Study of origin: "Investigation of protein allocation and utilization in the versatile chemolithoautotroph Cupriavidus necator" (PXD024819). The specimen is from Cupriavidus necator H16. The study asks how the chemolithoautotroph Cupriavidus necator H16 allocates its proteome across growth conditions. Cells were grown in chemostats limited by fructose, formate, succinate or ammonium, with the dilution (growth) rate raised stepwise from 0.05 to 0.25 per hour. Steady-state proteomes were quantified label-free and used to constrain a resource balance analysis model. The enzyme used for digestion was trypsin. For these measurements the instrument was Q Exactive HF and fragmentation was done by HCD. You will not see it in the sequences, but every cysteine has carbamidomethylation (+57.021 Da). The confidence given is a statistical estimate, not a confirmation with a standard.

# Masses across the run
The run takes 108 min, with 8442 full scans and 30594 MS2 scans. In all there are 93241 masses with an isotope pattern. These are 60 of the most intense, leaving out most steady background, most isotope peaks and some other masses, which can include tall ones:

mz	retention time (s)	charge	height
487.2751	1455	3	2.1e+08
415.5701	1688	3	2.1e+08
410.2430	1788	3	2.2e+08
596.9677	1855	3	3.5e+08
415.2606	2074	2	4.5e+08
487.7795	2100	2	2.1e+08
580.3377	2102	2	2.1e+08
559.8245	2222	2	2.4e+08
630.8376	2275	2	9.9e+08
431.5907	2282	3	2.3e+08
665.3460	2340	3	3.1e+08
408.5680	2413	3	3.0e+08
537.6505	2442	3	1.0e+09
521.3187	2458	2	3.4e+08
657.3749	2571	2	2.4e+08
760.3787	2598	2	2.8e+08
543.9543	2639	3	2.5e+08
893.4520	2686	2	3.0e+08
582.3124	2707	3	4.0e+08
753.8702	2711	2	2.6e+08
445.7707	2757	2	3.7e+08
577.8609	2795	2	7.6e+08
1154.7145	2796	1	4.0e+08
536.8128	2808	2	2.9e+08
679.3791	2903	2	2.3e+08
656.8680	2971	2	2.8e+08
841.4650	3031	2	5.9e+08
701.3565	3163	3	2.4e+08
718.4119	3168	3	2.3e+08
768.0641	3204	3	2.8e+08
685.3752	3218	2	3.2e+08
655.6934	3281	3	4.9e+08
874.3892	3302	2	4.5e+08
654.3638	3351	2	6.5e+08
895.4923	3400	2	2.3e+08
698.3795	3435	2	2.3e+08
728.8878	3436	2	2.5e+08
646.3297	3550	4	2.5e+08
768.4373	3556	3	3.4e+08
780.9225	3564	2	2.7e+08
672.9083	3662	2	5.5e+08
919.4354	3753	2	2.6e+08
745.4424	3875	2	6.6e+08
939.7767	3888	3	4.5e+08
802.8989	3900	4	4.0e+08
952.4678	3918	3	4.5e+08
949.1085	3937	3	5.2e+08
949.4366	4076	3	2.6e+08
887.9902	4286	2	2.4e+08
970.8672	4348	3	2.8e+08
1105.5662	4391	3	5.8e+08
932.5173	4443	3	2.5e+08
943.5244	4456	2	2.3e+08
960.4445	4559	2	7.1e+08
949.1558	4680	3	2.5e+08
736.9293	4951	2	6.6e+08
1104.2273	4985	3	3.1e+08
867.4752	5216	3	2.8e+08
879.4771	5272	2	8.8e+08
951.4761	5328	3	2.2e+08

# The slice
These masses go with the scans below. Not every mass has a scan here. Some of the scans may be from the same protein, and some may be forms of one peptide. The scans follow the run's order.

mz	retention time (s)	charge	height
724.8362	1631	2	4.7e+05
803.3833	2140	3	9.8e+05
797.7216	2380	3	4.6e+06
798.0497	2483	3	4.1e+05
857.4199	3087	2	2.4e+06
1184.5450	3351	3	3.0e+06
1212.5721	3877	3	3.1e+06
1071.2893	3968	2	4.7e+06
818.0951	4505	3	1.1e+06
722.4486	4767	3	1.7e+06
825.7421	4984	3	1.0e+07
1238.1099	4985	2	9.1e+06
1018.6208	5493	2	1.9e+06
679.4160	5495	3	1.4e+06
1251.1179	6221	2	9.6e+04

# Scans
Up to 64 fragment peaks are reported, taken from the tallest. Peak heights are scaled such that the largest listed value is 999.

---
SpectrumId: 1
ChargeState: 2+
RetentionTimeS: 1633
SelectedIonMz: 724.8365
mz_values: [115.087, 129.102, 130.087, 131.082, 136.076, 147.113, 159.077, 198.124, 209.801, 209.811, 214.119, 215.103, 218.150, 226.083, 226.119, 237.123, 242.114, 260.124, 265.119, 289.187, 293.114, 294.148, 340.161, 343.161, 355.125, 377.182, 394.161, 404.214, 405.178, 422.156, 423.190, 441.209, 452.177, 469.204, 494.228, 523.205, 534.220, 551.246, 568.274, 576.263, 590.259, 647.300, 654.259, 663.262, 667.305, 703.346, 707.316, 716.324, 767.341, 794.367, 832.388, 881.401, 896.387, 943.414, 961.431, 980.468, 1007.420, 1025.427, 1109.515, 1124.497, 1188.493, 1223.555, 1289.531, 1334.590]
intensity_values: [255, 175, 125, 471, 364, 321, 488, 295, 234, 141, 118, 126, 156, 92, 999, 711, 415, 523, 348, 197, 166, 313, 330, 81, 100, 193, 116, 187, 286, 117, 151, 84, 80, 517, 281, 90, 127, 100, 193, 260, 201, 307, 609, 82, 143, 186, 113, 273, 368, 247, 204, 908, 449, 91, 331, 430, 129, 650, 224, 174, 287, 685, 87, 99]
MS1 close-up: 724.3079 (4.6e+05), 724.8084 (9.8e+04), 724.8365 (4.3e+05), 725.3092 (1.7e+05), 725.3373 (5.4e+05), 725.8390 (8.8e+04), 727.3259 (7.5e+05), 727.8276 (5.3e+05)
Top hit: PQNEVSFAGDDAAK [0.99]
Marked peaks: [(226.119, "b(2)"), (881.401, "y(9)"), (1223.555, "y(12)"), (469.204, "b(4)"), (980.468, "y(10)"), (340.161, "b(3)"), (147.113, "y(1)"), (647.300, "y(7)"), (198.124, "a(2)"), (716.324, "prec-NH3(2+)"), (576.263, "y(6)"), (794.367, "y(8)"), (1109.515, "y(11)"), (289.187, "y(3)"), (568.274, "b(5)"), (404.214, "y(4)"), (129.102, "y(1)-H2O"), (218.150, "y(2)"), (667.305, "y(13)-H2O(2+)"), (130.087, "y(1)-NH3"), (551.246, "b(5)-NH3"), (1334.590, "y(13)-NH3"), (441.209, "a(4)"), (343.161, "internal NEV"), (452.177, "b(4)-NH3")]

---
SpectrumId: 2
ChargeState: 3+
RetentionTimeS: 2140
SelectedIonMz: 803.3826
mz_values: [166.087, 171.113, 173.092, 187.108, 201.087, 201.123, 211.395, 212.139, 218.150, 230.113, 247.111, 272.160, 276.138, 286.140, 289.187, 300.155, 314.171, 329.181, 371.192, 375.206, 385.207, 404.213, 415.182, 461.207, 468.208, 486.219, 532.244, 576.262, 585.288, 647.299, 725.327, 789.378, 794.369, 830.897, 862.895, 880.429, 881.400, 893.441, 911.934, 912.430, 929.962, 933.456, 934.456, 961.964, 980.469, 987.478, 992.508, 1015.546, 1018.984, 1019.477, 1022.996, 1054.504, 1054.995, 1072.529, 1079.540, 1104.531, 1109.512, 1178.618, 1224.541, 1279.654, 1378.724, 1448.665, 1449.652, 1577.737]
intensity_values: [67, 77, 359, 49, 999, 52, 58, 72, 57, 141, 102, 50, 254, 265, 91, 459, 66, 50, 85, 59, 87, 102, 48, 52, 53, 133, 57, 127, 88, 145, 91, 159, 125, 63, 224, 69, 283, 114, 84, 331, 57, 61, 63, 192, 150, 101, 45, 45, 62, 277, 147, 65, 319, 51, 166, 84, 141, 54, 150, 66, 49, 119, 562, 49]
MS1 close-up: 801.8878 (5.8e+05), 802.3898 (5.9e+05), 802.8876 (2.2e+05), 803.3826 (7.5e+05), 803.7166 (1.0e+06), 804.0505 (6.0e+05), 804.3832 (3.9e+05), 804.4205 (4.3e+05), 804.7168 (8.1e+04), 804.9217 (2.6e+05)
Compared with scan 1, the neutral mass is about 959.47 Da heavier. The peaks in common include scan 1's y(3), y(4), y(6), y(7), y(8), y(9), y(10) and y(11).
Top hit: AEVADVVM(ox)KPQN(deam)EVSFAGDDAAK [0.98]
Marked peaks: [(201.087, "b(2)"), (1449.652, "y(14)"), (300.155, "b(3)"), (173.092, "a(2)"), (912.430, "y(17)(2+)"), (1054.995, "y(20)(2+)"), (881.400, "y(9)"), (1019.477, "y(19)(2+)"), (286.140, "internal VAD"), (276.138, "internal M(ox)K"), (862.895, "y(16)(2+)"), (961.964, "y(18)(2+)"), (789.378, "y(15)(2+)"), (1224.541, "y(12)"), (980.469, "y(10)"), (1022.996, "y(20)-CH4SO(2+)"), (647.299, "y(7)"), (1109.512, "y(11)"), (486.219, "b(5)"), (576.262, "y(6)"), (794.369, "y(8)"), (247.111, "internal VM(ox)"), (404.213, "y(4)"), (987.478, "y(19)-CH4SO(2+)"), (725.327, "y(14)(2+)"), (289.187, "y(3)"), (585.288, "b(6)"), (385.207, "internal VADV"), (371.192, "b(4)"), (1104.531, "y(21)(2+)"), (171.113, "internal VA"), (880.429, "y(17)-CH4SO(2+)"), (314.171, "internal DVV"), (830.897, "y(16)-CH4SO(2+)"), (375.206, "internal VM(ox)K"), (929.962, "y(18)-CH4SO(2+)"), (218.150, "y(2)"), (468.208, "b(5)-H2O"), (461.207, "internal DVVM(ox)"), (201.123, "y(2)-NH3"), (1072.529, "y(21)-CH4SO(2+)"), (272.160, "a(3)"), (187.108, "internal VS"), (1577.737, "y(15)"), (415.182, "internal EVAD")]

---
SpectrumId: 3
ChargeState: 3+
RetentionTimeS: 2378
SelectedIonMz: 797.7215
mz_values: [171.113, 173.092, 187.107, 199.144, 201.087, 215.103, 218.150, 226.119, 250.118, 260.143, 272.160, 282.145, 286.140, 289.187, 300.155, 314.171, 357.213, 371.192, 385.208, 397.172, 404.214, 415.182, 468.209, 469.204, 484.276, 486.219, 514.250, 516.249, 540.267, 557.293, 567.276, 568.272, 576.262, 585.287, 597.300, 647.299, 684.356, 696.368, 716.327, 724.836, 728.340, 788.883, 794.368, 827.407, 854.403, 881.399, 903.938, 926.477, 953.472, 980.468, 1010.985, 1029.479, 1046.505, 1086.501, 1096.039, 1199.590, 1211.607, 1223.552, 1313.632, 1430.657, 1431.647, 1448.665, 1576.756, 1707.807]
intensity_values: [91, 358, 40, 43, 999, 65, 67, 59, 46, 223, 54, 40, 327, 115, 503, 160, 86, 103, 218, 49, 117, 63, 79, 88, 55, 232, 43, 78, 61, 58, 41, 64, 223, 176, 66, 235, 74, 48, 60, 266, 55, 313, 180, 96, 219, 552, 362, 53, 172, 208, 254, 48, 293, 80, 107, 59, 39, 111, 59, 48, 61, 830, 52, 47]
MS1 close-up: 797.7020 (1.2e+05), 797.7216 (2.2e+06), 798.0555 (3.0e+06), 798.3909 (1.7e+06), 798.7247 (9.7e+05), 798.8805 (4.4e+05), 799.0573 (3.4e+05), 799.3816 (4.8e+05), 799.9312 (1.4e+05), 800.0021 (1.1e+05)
Relative to scan 1, the neutral mass is about 942.48 Da heavier. Recurring here: that scan's y(3), y(4), y(6), y(7), y(8), y(9), y(10) and y(12).
Top hit: AEVADVVMKPQNEVSFAGDDAAK [0.99]
Marked peaks: [(201.087, "b(2)"), (1448.665, "y(14)"), (881.399, "y(9)"), (300.155, "b(3)"), (903.938, "y(17)(2+)"), (173.092, "a(2)"), (286.140, "internal VAD"), (788.883, "y(15)(2+)"), (1046.505, "y(20)(2+)"), (724.836, "y(14)(2+)"), (1010.985, "y(19)(2+)"), (647.299, "y(7)"), (486.219, "b(5)"), (260.143, "internal MK"), (576.262, "y(6)"), (854.403, "y(16)(2+)"), (385.208, "internal VADV"), (980.468, "y(10)"), (794.368, "y(8)"), (585.287, "b(6)"), (953.472, "y(18)(2+)"), (314.171, "internal DVV"), (404.214, "y(4)"), (289.187, "y(3)"), (1223.552, "y(12)"), (1096.039, "y(21)(2+)"), (371.192, "b(4)"), (171.113, "internal VA"), (469.204, "internal PQNE"), (468.209, "b(5)-H2O"), (684.356, "b(7)"), (218.150, "y(2)"), (215.103, "internal DV"), (568.272, "internal PQNEV"), (415.182, "internal EVAD"), (1431.647, "y(14)-NH3"), (716.327, "y(14)-NH3(2+)"), (226.119, "internal PQ"), (557.293, "a(6)"), (272.160, "a(3)"), (1576.756, "y(15)"), (1430.657, "y(14)-H2O"), (1707.807, "y(16)"), (199.144, "internal VV"), (567.276, "b(6)-H2O"), (187.107, "internal VS"), (282.145, "b(3)-H2O")]

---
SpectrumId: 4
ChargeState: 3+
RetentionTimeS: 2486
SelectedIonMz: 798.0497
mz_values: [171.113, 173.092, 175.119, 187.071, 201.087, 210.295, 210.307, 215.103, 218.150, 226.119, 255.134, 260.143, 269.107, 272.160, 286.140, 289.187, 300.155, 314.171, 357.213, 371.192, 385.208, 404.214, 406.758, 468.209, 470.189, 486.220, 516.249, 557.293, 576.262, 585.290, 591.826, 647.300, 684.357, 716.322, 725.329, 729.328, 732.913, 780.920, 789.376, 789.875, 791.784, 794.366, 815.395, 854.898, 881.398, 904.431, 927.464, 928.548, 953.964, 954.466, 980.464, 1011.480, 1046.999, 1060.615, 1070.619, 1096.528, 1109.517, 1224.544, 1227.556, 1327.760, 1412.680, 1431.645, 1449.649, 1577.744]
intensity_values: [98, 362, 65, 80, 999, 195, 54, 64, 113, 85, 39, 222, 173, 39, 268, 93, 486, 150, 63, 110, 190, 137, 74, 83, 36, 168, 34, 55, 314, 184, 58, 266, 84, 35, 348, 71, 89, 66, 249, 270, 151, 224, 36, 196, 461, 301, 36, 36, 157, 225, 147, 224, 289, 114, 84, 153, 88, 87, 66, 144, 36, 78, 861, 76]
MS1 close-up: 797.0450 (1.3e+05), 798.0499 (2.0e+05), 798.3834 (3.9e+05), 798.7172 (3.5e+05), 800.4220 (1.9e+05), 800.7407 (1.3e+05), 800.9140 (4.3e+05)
Against scan 3, this peptide measures about 0.98 Da heavier. Shared peaks include that scan's y(2), y(3), y(4), y(6), y(7), y(8), y(9) and y(10). Shifted by that mass, divided by the ion's charge: scan 3's y(12) to 1224.544, y(14) to 1449.649, y(14)(2+) to 725.329, y(15) to 1577.744, y(15)(2+) to 789.376.
Top hit: AEVADVVMKPQN(deam)EVSFAGDDAAK [0.98]
Marked peaks: [(201.087, "b(2)"), (1449.649, "y(14)"), (300.155, "b(3)"), (881.398, "y(9)"), (173.092, "a(2)"), (725.329, "y(14)(2+)"), (576.262, "y(6)"), (904.431, "y(17)(2+)"), (1046.999, "y(20)(2+)"), (789.875, "y(15)(2+)+i"), (286.140, "internal VAD"), (647.300, "y(7)"), (789.376, "y(15)(2+)"), (954.466, "y(18)(2+)+i"), (794.366, "y(8)"), (1011.480, "y(19)(2+)"), (260.143, "internal MK"), (854.898, "y(16)(2+)"), (385.208, "internal VADV"), (585.290, "b(6)"), (486.220, "b(5)"), (953.964, "y(18)(2+)"), (1096.528, "y(21)(2+)"), (314.171, "internal DVV"), (980.464, "y(10)"), (404.214, "y(4)"), (218.150, "y(2)"), (371.192, "b(4)"), (171.113, "internal VA"), (289.187, "y(3)"), (1109.517, "y(11)"), (1224.544, "y(12)"), (226.119, "internal PQ"), (684.357, "b(7)"), (468.209, "b(5)-H2O"), (187.071, "internal AD"), (1431.645, "y(14)-H2O"), (1577.744, "y(15)"), (215.103, "internal DV"), (557.293, "a(6)"), (272.160, "a(3)"), (1412.680, "b(13)"), (470.189, "internal PQN(deam)E"), (815.395, "b(8)"), (716.322, "y(14)-H2O(2+)")]

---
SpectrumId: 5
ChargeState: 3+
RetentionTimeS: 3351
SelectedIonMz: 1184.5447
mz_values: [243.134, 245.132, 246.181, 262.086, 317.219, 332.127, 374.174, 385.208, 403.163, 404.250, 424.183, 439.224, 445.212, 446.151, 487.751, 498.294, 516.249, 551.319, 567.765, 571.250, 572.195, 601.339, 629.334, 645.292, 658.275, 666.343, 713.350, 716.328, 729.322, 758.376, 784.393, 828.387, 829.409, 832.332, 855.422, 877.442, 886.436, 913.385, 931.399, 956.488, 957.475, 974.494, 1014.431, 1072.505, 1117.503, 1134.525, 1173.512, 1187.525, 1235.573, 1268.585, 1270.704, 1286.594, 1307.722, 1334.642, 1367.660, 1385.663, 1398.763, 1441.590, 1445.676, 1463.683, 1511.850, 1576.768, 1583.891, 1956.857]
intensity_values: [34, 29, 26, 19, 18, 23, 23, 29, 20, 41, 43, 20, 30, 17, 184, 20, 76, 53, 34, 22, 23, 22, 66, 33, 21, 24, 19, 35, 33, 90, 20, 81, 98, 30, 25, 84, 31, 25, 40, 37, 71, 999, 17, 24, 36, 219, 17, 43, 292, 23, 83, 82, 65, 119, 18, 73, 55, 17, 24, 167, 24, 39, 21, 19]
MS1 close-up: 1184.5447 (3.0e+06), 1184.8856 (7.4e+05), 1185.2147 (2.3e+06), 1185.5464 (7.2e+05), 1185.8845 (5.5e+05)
Top hit: LMEAALEAGADDVVTNDDGSIEVTCPPNDFSAVK at M+1 [0.98]
Marked peaks: [(974.494, "y(9)"), (1235.573, "y(11)"), (1134.525, "y(10)"), (487.751, "y(9)(2+)"), (1463.683, "y(13)"), (1334.642, "y(12)"), (829.409, "b(8)"), (758.376, "b(7)"), (877.442, "y(8)"), (1286.594, "b(13)"), (516.249, "b(5)"), (1385.663, "b(14)"), (957.475, "b(10)"), (629.334, "b(6)"), (551.319, "y(5)"), (1187.525, "b(12)"), (424.183, "internal PPND"), (404.250, "y(4)"), (1576.768, "y(14)"), (956.488, "y(9)-H2O"), (1117.503, "y(10)-NH3"), (243.134, "internal LE"), (567.765, "y(10)(2+)"), (886.436, "b(9)"), (445.212, "b(4)"), (385.208, "internal EAAL"), (245.132, "b(2)"), (246.181, "y(2)"), (666.343, "y(6)"), (1445.676, "y(13)-H2O"), (1072.505, "b(11)"), (332.127, "internal MEA"), (1268.585, "b(13)-H2O"), (374.174, "b(3)"), (571.250, "internal PPNDF"), (601.339, "a(6)"), (403.163, "internal MEAA"), (439.224, "y(8)(2+)"), (1956.857, "b(20)-H2O"), (262.086, "internal TC"), (1367.660, "b(14)-H2O"), (317.219, "y(3)"), (446.151, "internal TNDD")]

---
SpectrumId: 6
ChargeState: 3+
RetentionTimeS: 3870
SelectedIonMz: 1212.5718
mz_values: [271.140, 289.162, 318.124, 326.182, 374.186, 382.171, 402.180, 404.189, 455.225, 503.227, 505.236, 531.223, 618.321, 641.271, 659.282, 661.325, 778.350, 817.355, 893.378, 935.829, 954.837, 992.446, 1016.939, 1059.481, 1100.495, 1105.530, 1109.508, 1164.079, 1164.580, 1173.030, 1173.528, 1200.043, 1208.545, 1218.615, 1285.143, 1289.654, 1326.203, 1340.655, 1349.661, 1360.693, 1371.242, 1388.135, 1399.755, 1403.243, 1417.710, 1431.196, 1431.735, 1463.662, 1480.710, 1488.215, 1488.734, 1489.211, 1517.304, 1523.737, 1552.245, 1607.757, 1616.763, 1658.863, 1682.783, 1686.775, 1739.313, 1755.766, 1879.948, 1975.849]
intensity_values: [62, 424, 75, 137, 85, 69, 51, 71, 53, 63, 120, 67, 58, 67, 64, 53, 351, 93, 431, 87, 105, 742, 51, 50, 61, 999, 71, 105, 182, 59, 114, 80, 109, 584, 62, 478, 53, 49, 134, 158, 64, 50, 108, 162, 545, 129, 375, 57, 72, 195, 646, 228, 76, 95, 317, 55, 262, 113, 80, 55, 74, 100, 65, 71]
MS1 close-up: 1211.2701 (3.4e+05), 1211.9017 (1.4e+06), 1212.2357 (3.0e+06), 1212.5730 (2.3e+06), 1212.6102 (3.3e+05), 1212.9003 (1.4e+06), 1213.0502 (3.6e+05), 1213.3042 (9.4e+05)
Top hit: GVGGMEGANYEEIRYEGYGLAGAAIIVDCLTDNR at M+2 [0.99]
Marked peaks: [(1105.530, "y(9)"), (992.446, "y(8)"), (1218.615, "y(10)"), (1417.710, "y(13)"), (1289.654, "y(11)"), (893.378, "y(7)"), (289.162, "y(2)"), (778.350, "y(6)"), (1552.245, "y(28)(2+)"), (1616.763, "y(29)(2+)"), (1488.215, "y(26)(2+)"), (1164.580, "y(21)(2+)+i"), (1360.693, "y(12)"), (1349.661, "y(24)(2+)"), (1431.196, "y(25)(2+)"), (505.236, "y(4)"), (1173.528, "b(23)(2+)+i"), (1658.863, "y(16)"), (1208.545, "b(24)(2+)"), (1164.079, "y(21)(2+)"), (1755.766, "b(16)"), (1523.737, "y(27)(2+)"), (374.186, "a(5)"), (1200.043, "b(24)-NH3(2+)"), (1739.313, "y(32)(2+)"), (404.189, "y(3)"), (1975.849, "b(18)"), (531.223, "b(6)"), (641.271, "b(8)-H2O"), (659.282, "b(8)"), (503.227, "a(6)"), (271.140, "b(4)"), (1285.143, "y(23)(2+)"), (1100.495, "b(21)-NH3(2+)"), (1173.030, "b(23)(2+)"), (618.321, "y(5)"), (1463.662, "b(14)"), (1607.757, "y(29)-H2O(2+)"), (402.180, "b(5)"), (1016.939, "b(19)(2+)"), (1340.655, "y(24)-H2O(2+)")]

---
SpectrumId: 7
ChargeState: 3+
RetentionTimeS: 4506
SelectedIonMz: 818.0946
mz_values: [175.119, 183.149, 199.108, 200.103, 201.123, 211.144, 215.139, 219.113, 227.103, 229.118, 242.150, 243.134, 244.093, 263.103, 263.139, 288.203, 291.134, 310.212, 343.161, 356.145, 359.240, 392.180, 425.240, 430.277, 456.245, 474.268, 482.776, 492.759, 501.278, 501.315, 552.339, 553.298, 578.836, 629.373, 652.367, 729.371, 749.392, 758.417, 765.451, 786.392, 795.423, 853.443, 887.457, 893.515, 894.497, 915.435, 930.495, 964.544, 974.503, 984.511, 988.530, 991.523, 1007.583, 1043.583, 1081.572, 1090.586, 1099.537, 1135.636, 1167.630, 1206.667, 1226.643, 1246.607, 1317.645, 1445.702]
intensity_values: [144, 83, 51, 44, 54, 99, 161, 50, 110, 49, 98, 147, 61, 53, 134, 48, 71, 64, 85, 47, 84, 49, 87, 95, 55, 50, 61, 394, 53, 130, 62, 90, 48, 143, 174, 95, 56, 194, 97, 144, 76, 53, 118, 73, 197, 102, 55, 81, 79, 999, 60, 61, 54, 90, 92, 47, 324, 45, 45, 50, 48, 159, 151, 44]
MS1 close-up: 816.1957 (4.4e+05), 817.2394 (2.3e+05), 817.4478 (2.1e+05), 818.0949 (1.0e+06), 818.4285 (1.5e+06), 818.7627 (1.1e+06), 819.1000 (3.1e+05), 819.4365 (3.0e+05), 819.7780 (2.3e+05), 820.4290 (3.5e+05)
Top hit: LEPLVDQVLQAFDPEEQAAALR [0.99]
Marked peaks: [(984.511, "y(9)"), (492.759, "y(9)(2+)"), (1099.537, "y(10)"), (894.497, "b(8)"), (758.417, "y(7)"), (652.367, "internal PLVDQV"), (215.139, "a(2)"), (1246.607, "y(11)"), (1317.645, "y(12)"), (243.134, "b(2)"), (175.119, "y(1)"), (629.373, "y(6)"), (501.315, "y(5)"), (887.457, "y(8)"), (227.103, "internal EP"), (211.144, "internal PL"), (242.150, "internal LQ"), (430.277, "y(4)"), (553.298, "internal PLVDQ"), (425.240, "internal PLVD"), (343.161, "internal VDQ"), (359.240, "y(3)"), (183.149, "internal PL-CO"), (795.423, "b(7)"), (310.212, "internal PLV"), (552.339, "b(5)"), (244.093, "internal DQ"), (456.245, "internal LVDQ"), (1007.583, "b(9)"), (263.103, "internal FD"), (199.108, "internal EP-CO"), (1206.667, "b(11)"), (219.113, "internal AF"), (288.203, "y(2)"), (1226.643, "prec(2+)"), (356.145, "internal PEE"), (1135.636, "b(10)"), (200.103, "internal QA"), (1445.702, "y(13)")]

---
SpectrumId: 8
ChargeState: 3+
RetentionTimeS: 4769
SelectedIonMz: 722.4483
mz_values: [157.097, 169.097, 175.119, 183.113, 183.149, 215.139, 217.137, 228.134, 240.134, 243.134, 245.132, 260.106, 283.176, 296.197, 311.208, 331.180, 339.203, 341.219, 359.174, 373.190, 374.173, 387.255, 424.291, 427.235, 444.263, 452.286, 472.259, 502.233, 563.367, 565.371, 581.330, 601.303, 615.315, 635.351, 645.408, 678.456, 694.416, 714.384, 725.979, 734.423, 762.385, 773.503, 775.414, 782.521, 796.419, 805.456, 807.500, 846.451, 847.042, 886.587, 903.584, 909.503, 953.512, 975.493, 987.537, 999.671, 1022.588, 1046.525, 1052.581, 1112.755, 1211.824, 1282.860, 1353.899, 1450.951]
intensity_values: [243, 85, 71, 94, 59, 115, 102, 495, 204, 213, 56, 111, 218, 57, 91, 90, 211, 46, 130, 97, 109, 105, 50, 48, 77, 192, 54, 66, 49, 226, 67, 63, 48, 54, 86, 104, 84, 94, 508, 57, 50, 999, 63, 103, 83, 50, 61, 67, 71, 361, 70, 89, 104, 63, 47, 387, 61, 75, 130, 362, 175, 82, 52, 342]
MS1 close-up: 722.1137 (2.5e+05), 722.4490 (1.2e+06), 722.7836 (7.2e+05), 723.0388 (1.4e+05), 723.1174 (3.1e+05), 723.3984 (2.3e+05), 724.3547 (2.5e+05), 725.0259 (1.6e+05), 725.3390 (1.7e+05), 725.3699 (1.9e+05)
Top hit: VGAMIEIPAAVLLLPLFLRK at M+1 [0.99]
Marked peaks: [(773.503, "y(6)"), (725.979, "y(13)(2+)"), (228.134, "b(3)"), (999.671, "y(8)"), (1112.755, "y(9)"), (886.587, "y(7)"), (1450.951, "y(13)"), (157.097, "b(2)"), (565.371, "internal PAAVLL"), (243.134, "internal IE"), (339.203, "internal PAAV"), (240.134, "internal PAA"), (452.286, "internal PAAVL"), (1211.824, "y(10)"), (359.174, "b(4)"), (1052.581, "b(11)"), (215.139, "internal IE-CO"), (260.106, "internal GAM"), (374.173, "internal MIE"), (387.255, "y(6)(2+)"), (953.512, "b(10)"), (782.521, "y(14)(2+)"), (217.137, "internal MI-CO"), (373.190, "internal GAMI"), (714.384, "b(7)"), (331.180, "a(4)"), (169.097, "internal PA"), (1282.860, "y(11)"), (444.263, "a(5)"), (847.042, "y(15)(2+)"), (903.584, "y(16)(2+)"), (601.303, "b(6)"), (245.132, "internal MI"), (472.259, "b(5)"), (1353.899, "y(12)"), (563.367, "y(4)")]

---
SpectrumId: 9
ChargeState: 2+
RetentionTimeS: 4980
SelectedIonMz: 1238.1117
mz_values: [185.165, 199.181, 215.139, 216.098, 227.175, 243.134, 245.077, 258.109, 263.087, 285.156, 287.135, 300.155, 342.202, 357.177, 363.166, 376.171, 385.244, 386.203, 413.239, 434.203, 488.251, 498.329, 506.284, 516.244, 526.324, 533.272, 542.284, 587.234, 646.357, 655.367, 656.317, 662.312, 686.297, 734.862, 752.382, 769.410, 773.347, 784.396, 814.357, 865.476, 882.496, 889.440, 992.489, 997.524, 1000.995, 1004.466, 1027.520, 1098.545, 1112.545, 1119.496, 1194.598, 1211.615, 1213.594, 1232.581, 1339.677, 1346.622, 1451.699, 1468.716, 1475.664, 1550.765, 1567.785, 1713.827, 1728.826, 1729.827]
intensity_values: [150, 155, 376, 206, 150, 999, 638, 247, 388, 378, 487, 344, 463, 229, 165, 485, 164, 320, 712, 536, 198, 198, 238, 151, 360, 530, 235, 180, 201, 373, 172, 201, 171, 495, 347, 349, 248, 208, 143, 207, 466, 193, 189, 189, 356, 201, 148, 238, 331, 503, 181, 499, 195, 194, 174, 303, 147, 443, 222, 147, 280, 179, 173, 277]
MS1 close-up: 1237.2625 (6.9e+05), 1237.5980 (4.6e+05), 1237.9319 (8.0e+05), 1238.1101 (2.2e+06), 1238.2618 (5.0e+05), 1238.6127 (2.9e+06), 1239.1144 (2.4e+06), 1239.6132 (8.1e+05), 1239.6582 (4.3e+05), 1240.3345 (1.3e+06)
Top hit: LLDALENLDDVQEVFTNAVIED [0.99]
Marked peaks: [(243.134, "internal LE"), (413.239, "b(4)"), (245.077, "y(2)-H2O"), (434.203, "internal FTNA"), (1211.615, "b(11)"), (287.135, "internal TNA"), (376.171, "y(3)"), (882.496, "b(8)"), (342.202, "b(3)"), (1468.716, "b(13)"), (263.087, "y(2)"), (285.156, "internal NAV"), (215.139, "internal LE-CO"), (655.367, "b(6)"), (526.324, "b(5)"), (769.410, "b(7)"), (752.382, "b(7)-NH3"), (300.155, "internal LDA"), (1112.545, "b(10)"), (386.203, "internal TNAV"), (1567.785, "b(14)"), (258.109, "internal QE"), (357.177, "internal LEN"), (216.098, "internal TN"), (498.329, "a(5)"), (997.524, "b(9)"), (1194.598, "b(11)-NH3"), (1339.677, "b(12)"), (363.166, "internal FTN"), (385.244, "a(4)"), (199.181, "a(2)"), (227.175, "b(2)"), (1451.699, "b(13)-NH3"), (1550.765, "b(14)-NH3")]

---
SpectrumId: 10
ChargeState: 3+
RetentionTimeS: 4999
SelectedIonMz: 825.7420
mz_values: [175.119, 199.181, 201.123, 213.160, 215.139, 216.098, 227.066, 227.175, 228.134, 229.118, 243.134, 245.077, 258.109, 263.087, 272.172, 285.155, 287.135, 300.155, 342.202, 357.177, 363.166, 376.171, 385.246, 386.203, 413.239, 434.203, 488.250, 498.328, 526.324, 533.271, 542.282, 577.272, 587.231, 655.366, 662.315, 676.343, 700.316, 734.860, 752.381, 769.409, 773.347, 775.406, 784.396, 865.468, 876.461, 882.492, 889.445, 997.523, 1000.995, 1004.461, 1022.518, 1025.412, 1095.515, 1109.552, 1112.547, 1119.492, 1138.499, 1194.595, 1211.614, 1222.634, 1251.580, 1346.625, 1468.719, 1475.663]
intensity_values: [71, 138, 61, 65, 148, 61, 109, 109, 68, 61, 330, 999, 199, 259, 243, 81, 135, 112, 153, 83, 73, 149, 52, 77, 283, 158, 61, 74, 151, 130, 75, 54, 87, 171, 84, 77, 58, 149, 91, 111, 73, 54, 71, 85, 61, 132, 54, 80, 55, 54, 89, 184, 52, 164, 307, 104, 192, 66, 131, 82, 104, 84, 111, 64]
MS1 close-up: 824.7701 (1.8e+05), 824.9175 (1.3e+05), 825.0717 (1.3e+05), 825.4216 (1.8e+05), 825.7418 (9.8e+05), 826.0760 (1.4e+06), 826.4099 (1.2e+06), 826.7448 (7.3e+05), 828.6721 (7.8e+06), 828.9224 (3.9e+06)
The same neutral mass as scan 9, in a different charge state and at about the same time. The peaks in common include scan 9's b(7), b(8), b(9), b(10), b(11), b(13), y(2) and y(3).
Top hit: LLDALENLDDVQEVFTNAVIED [0.99]
Marked peaks: [(245.077, "y(2)-H2O"), (243.134, "internal LE"), (1112.547, "b(10)"), (413.239, "b(4)"), (263.087, "y(2)"), (258.109, "internal QE"), (655.366, "b(6)"), (434.203, "internal FTNA"), (342.202, "b(3)"), (526.324, "b(5)"), (376.171, "y(3)"), (215.139, "internal LE-CO"), (199.181, "a(2)"), (287.135, "internal TNA"), (882.492, "b(8)"), (1211.614, "b(11)"), (300.155, "internal LDA"), (769.409, "b(7)"), (1468.719, "b(13)"), (227.175, "b(2)"), (752.381, "b(7)-NH3"), (865.468, "b(8)-NH3"), (357.177, "internal LEN"), (285.155, "internal NAV"), (997.523, "b(9)"), (386.203, "internal TNAV"), (498.328, "a(5)"), (363.166, "internal FTN"), (228.134, "internal NL"), (1194.595, "b(11)-NH3"), (213.160, "internal VI"), (201.123, "internal LD-CO"), (216.098, "internal TN"), (229.118, "internal LD"), (385.246, "a(4)"), (1095.515, "b(10)-NH3")]

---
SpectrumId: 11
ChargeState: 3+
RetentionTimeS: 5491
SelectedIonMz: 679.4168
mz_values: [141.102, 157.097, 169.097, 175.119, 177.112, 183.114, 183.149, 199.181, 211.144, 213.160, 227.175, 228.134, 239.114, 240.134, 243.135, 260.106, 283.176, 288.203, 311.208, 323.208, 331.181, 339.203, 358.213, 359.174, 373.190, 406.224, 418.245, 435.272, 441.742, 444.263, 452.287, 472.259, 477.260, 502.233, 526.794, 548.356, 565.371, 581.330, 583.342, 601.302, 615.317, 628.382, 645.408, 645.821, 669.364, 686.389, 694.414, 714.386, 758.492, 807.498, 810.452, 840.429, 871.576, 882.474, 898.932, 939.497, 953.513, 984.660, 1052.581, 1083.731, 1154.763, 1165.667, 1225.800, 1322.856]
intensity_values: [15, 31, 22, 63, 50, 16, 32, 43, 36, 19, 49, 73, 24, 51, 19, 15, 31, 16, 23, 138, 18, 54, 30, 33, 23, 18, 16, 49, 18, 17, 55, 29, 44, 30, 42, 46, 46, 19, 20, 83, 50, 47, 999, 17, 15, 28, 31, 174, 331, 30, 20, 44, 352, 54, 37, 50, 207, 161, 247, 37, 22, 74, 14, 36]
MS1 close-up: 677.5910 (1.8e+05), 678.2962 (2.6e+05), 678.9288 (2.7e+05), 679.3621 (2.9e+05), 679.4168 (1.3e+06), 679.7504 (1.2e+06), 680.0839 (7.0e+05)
Top hit: VGAMIEIPAAVLLLPLFLR [0.99]
Marked peaks: [(645.408, "y(5)"), (871.576, "y(7)"), (758.492, "y(6)"), (1052.581, "b(11)"), (953.513, "b(10)"), (714.386, "b(7)"), (984.660, "y(8)"), (323.208, "y(5)(2+)"), (601.302, "b(6)"), (1165.667, "b(12)"), (228.134, "b(3)"), (175.119, "y(1)"), (452.287, "internal PAAVL"), (339.203, "internal PAAV"), (882.474, "b(9)"), (240.134, "internal PAA"), (227.175, "internal LL"), (435.272, "y(3)"), (628.382, "y(5)-NH3"), (548.356, "y(4)"), (565.371, "internal PAAVLL"), (199.181, "internal LL-CO"), (1083.731, "y(9)"), (1322.856, "y(12)"), (211.144, "internal IP"), (359.174, "b(4)"), (183.149, "internal IP-CO"), (157.097, "b(2)"), (358.213, "internal PLF"), (472.259, "b(5)"), (686.389, "a(7)"), (373.190, "internal GAMI"), (1154.763, "y(10)"), (169.097, "internal PA"), (213.160, "internal VL"), (243.135, "internal IE"), (331.181, "a(4)"), (444.263, "a(5)"), (418.245, "y(3)-NH3"), (288.203, "y(2)"), (260.106, "internal GAM"), (141.102, "internal PA-CO"), (1225.800, "y(11)")]

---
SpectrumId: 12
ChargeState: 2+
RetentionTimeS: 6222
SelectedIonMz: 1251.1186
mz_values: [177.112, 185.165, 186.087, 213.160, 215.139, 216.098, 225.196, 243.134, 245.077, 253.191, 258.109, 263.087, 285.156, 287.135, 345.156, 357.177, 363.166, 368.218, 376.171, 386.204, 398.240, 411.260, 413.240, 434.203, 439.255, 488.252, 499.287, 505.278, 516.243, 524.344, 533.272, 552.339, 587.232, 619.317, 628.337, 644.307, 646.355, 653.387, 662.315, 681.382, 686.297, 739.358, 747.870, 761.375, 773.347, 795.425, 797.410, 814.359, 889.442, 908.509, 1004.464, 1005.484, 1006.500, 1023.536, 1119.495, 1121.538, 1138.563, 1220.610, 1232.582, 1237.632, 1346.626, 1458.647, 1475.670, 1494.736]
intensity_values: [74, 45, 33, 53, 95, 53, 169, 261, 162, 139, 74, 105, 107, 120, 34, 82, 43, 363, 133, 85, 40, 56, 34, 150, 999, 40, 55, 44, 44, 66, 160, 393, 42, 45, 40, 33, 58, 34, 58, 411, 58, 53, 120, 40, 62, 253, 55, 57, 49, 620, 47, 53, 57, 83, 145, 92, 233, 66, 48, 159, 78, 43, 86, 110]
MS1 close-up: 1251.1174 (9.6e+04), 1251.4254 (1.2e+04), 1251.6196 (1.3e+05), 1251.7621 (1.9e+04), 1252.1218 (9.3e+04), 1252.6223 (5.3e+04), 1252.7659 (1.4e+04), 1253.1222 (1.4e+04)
Compared with scan 9, this peptide measures about 26.01 Da heavier. The peaks in common include scan 9's y(2) and y(3). Moved by the same mass: scan 9's b(2) to 253.191, b(3) to 368.218, b(4) to 439.255, b(5) to 552.339, b(6) to 681.382.
Top hit: (+26)-LLDALENLDDVQEVFTNAVIED [0.90]
Marked peaks: [(439.255, "b(4)"), (908.509, "b(8)"), (681.382, "b(6)"), (552.339, "b(5)"), (368.218, "b(3)"), (243.134, "internal LE"), (795.425, "b(7)"), (1138.563, "b(10)"), (225.196, "a(2)"), (245.077, "y(2)-H2O"), (1237.632, "b(11)"), (434.203, "internal FTNA"), (253.191, "b(2)"), (376.171, "y(3)"), (287.135, "internal TNA"), (1494.736, "b(13)"), (285.156, "internal NAV"), (263.087, "y(2)"), (215.139, "internal LE-CO"), (1121.538, "b(10)-NH3"), (386.204, "internal TNAV"), (1023.536, "b(9)"), (357.177, "internal LEN"), (258.109, "internal QE"), (1220.610, "b(11)-NH3"), (524.344, "a(5)"), (411.260, "a(4)"), (213.160, "internal VI"), (216.098, "internal TN"), (185.165, "internal VI-CO"), (363.166, "internal FTN"), (761.375, "y(7)"), (398.240, "internal NAVI"), (413.240, "internal LDAL"), (345.156, "internal FTN-H2O"), (653.387, "a(6)"), (186.087, "internal NA")]

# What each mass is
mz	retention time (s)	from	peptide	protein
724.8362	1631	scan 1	PQNEVSFAGDDAAK	H16_A0916
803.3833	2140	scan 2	AEVADVVM(ox)KPQN(deam)EVSFAGDDAAK	H16_A0916
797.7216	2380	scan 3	AEVADVVMKPQNEVSFAGDDAAK	H16_A0916
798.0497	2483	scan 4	AEVADVVMKPQN(deam)EVSFAGDDAAK	H16_A0916
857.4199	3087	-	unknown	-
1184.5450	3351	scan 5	LMEAALEAGADDVVTNDDGSIEVTCPPNDFSAVK at M+1	H16_A0916
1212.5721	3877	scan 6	GVGGMEGANYEEIRYEGYGLAGAAIIVDCLTDNR at M+2	H16_A0916
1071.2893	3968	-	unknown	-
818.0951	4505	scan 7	LEPLVDQVLQAFDPEEQAAALR	phbI
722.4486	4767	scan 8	VGAMIEIPAAVLLLPLFLRK at M+1	phbI
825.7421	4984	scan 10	LLDALENLDDVQEVFTNAVIED	H16_A0916
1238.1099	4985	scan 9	LLDALENLDDVQEVFTNAVIED	H16_A0916
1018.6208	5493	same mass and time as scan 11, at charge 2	VGAMIEIPAAVLLLPLFLR	phbI
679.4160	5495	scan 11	VGAMIEIPAAVLLLPLFLR	phbI
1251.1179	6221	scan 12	(+26)-LLDALENLDDVQEVFTNAVIED	H16_A0916

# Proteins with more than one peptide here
- Scans 1, 2, 3, 4, 5, 6, 9, 10 and 12: 5 peptides of Probable transcriptional regulatory protein H16_A0916 (H16_A0916, Q0KD59). These scans cover residues 73-106, 151-184, 194-216 and 220-241 of its 241 residues.
- Scans 7, 8 and 11: 3 peptides of Phosphoenolpyruvate-protein phosphotransferase (phbI, P23536). These scans cover residues 441-460 and 560-581 of its 586 residues.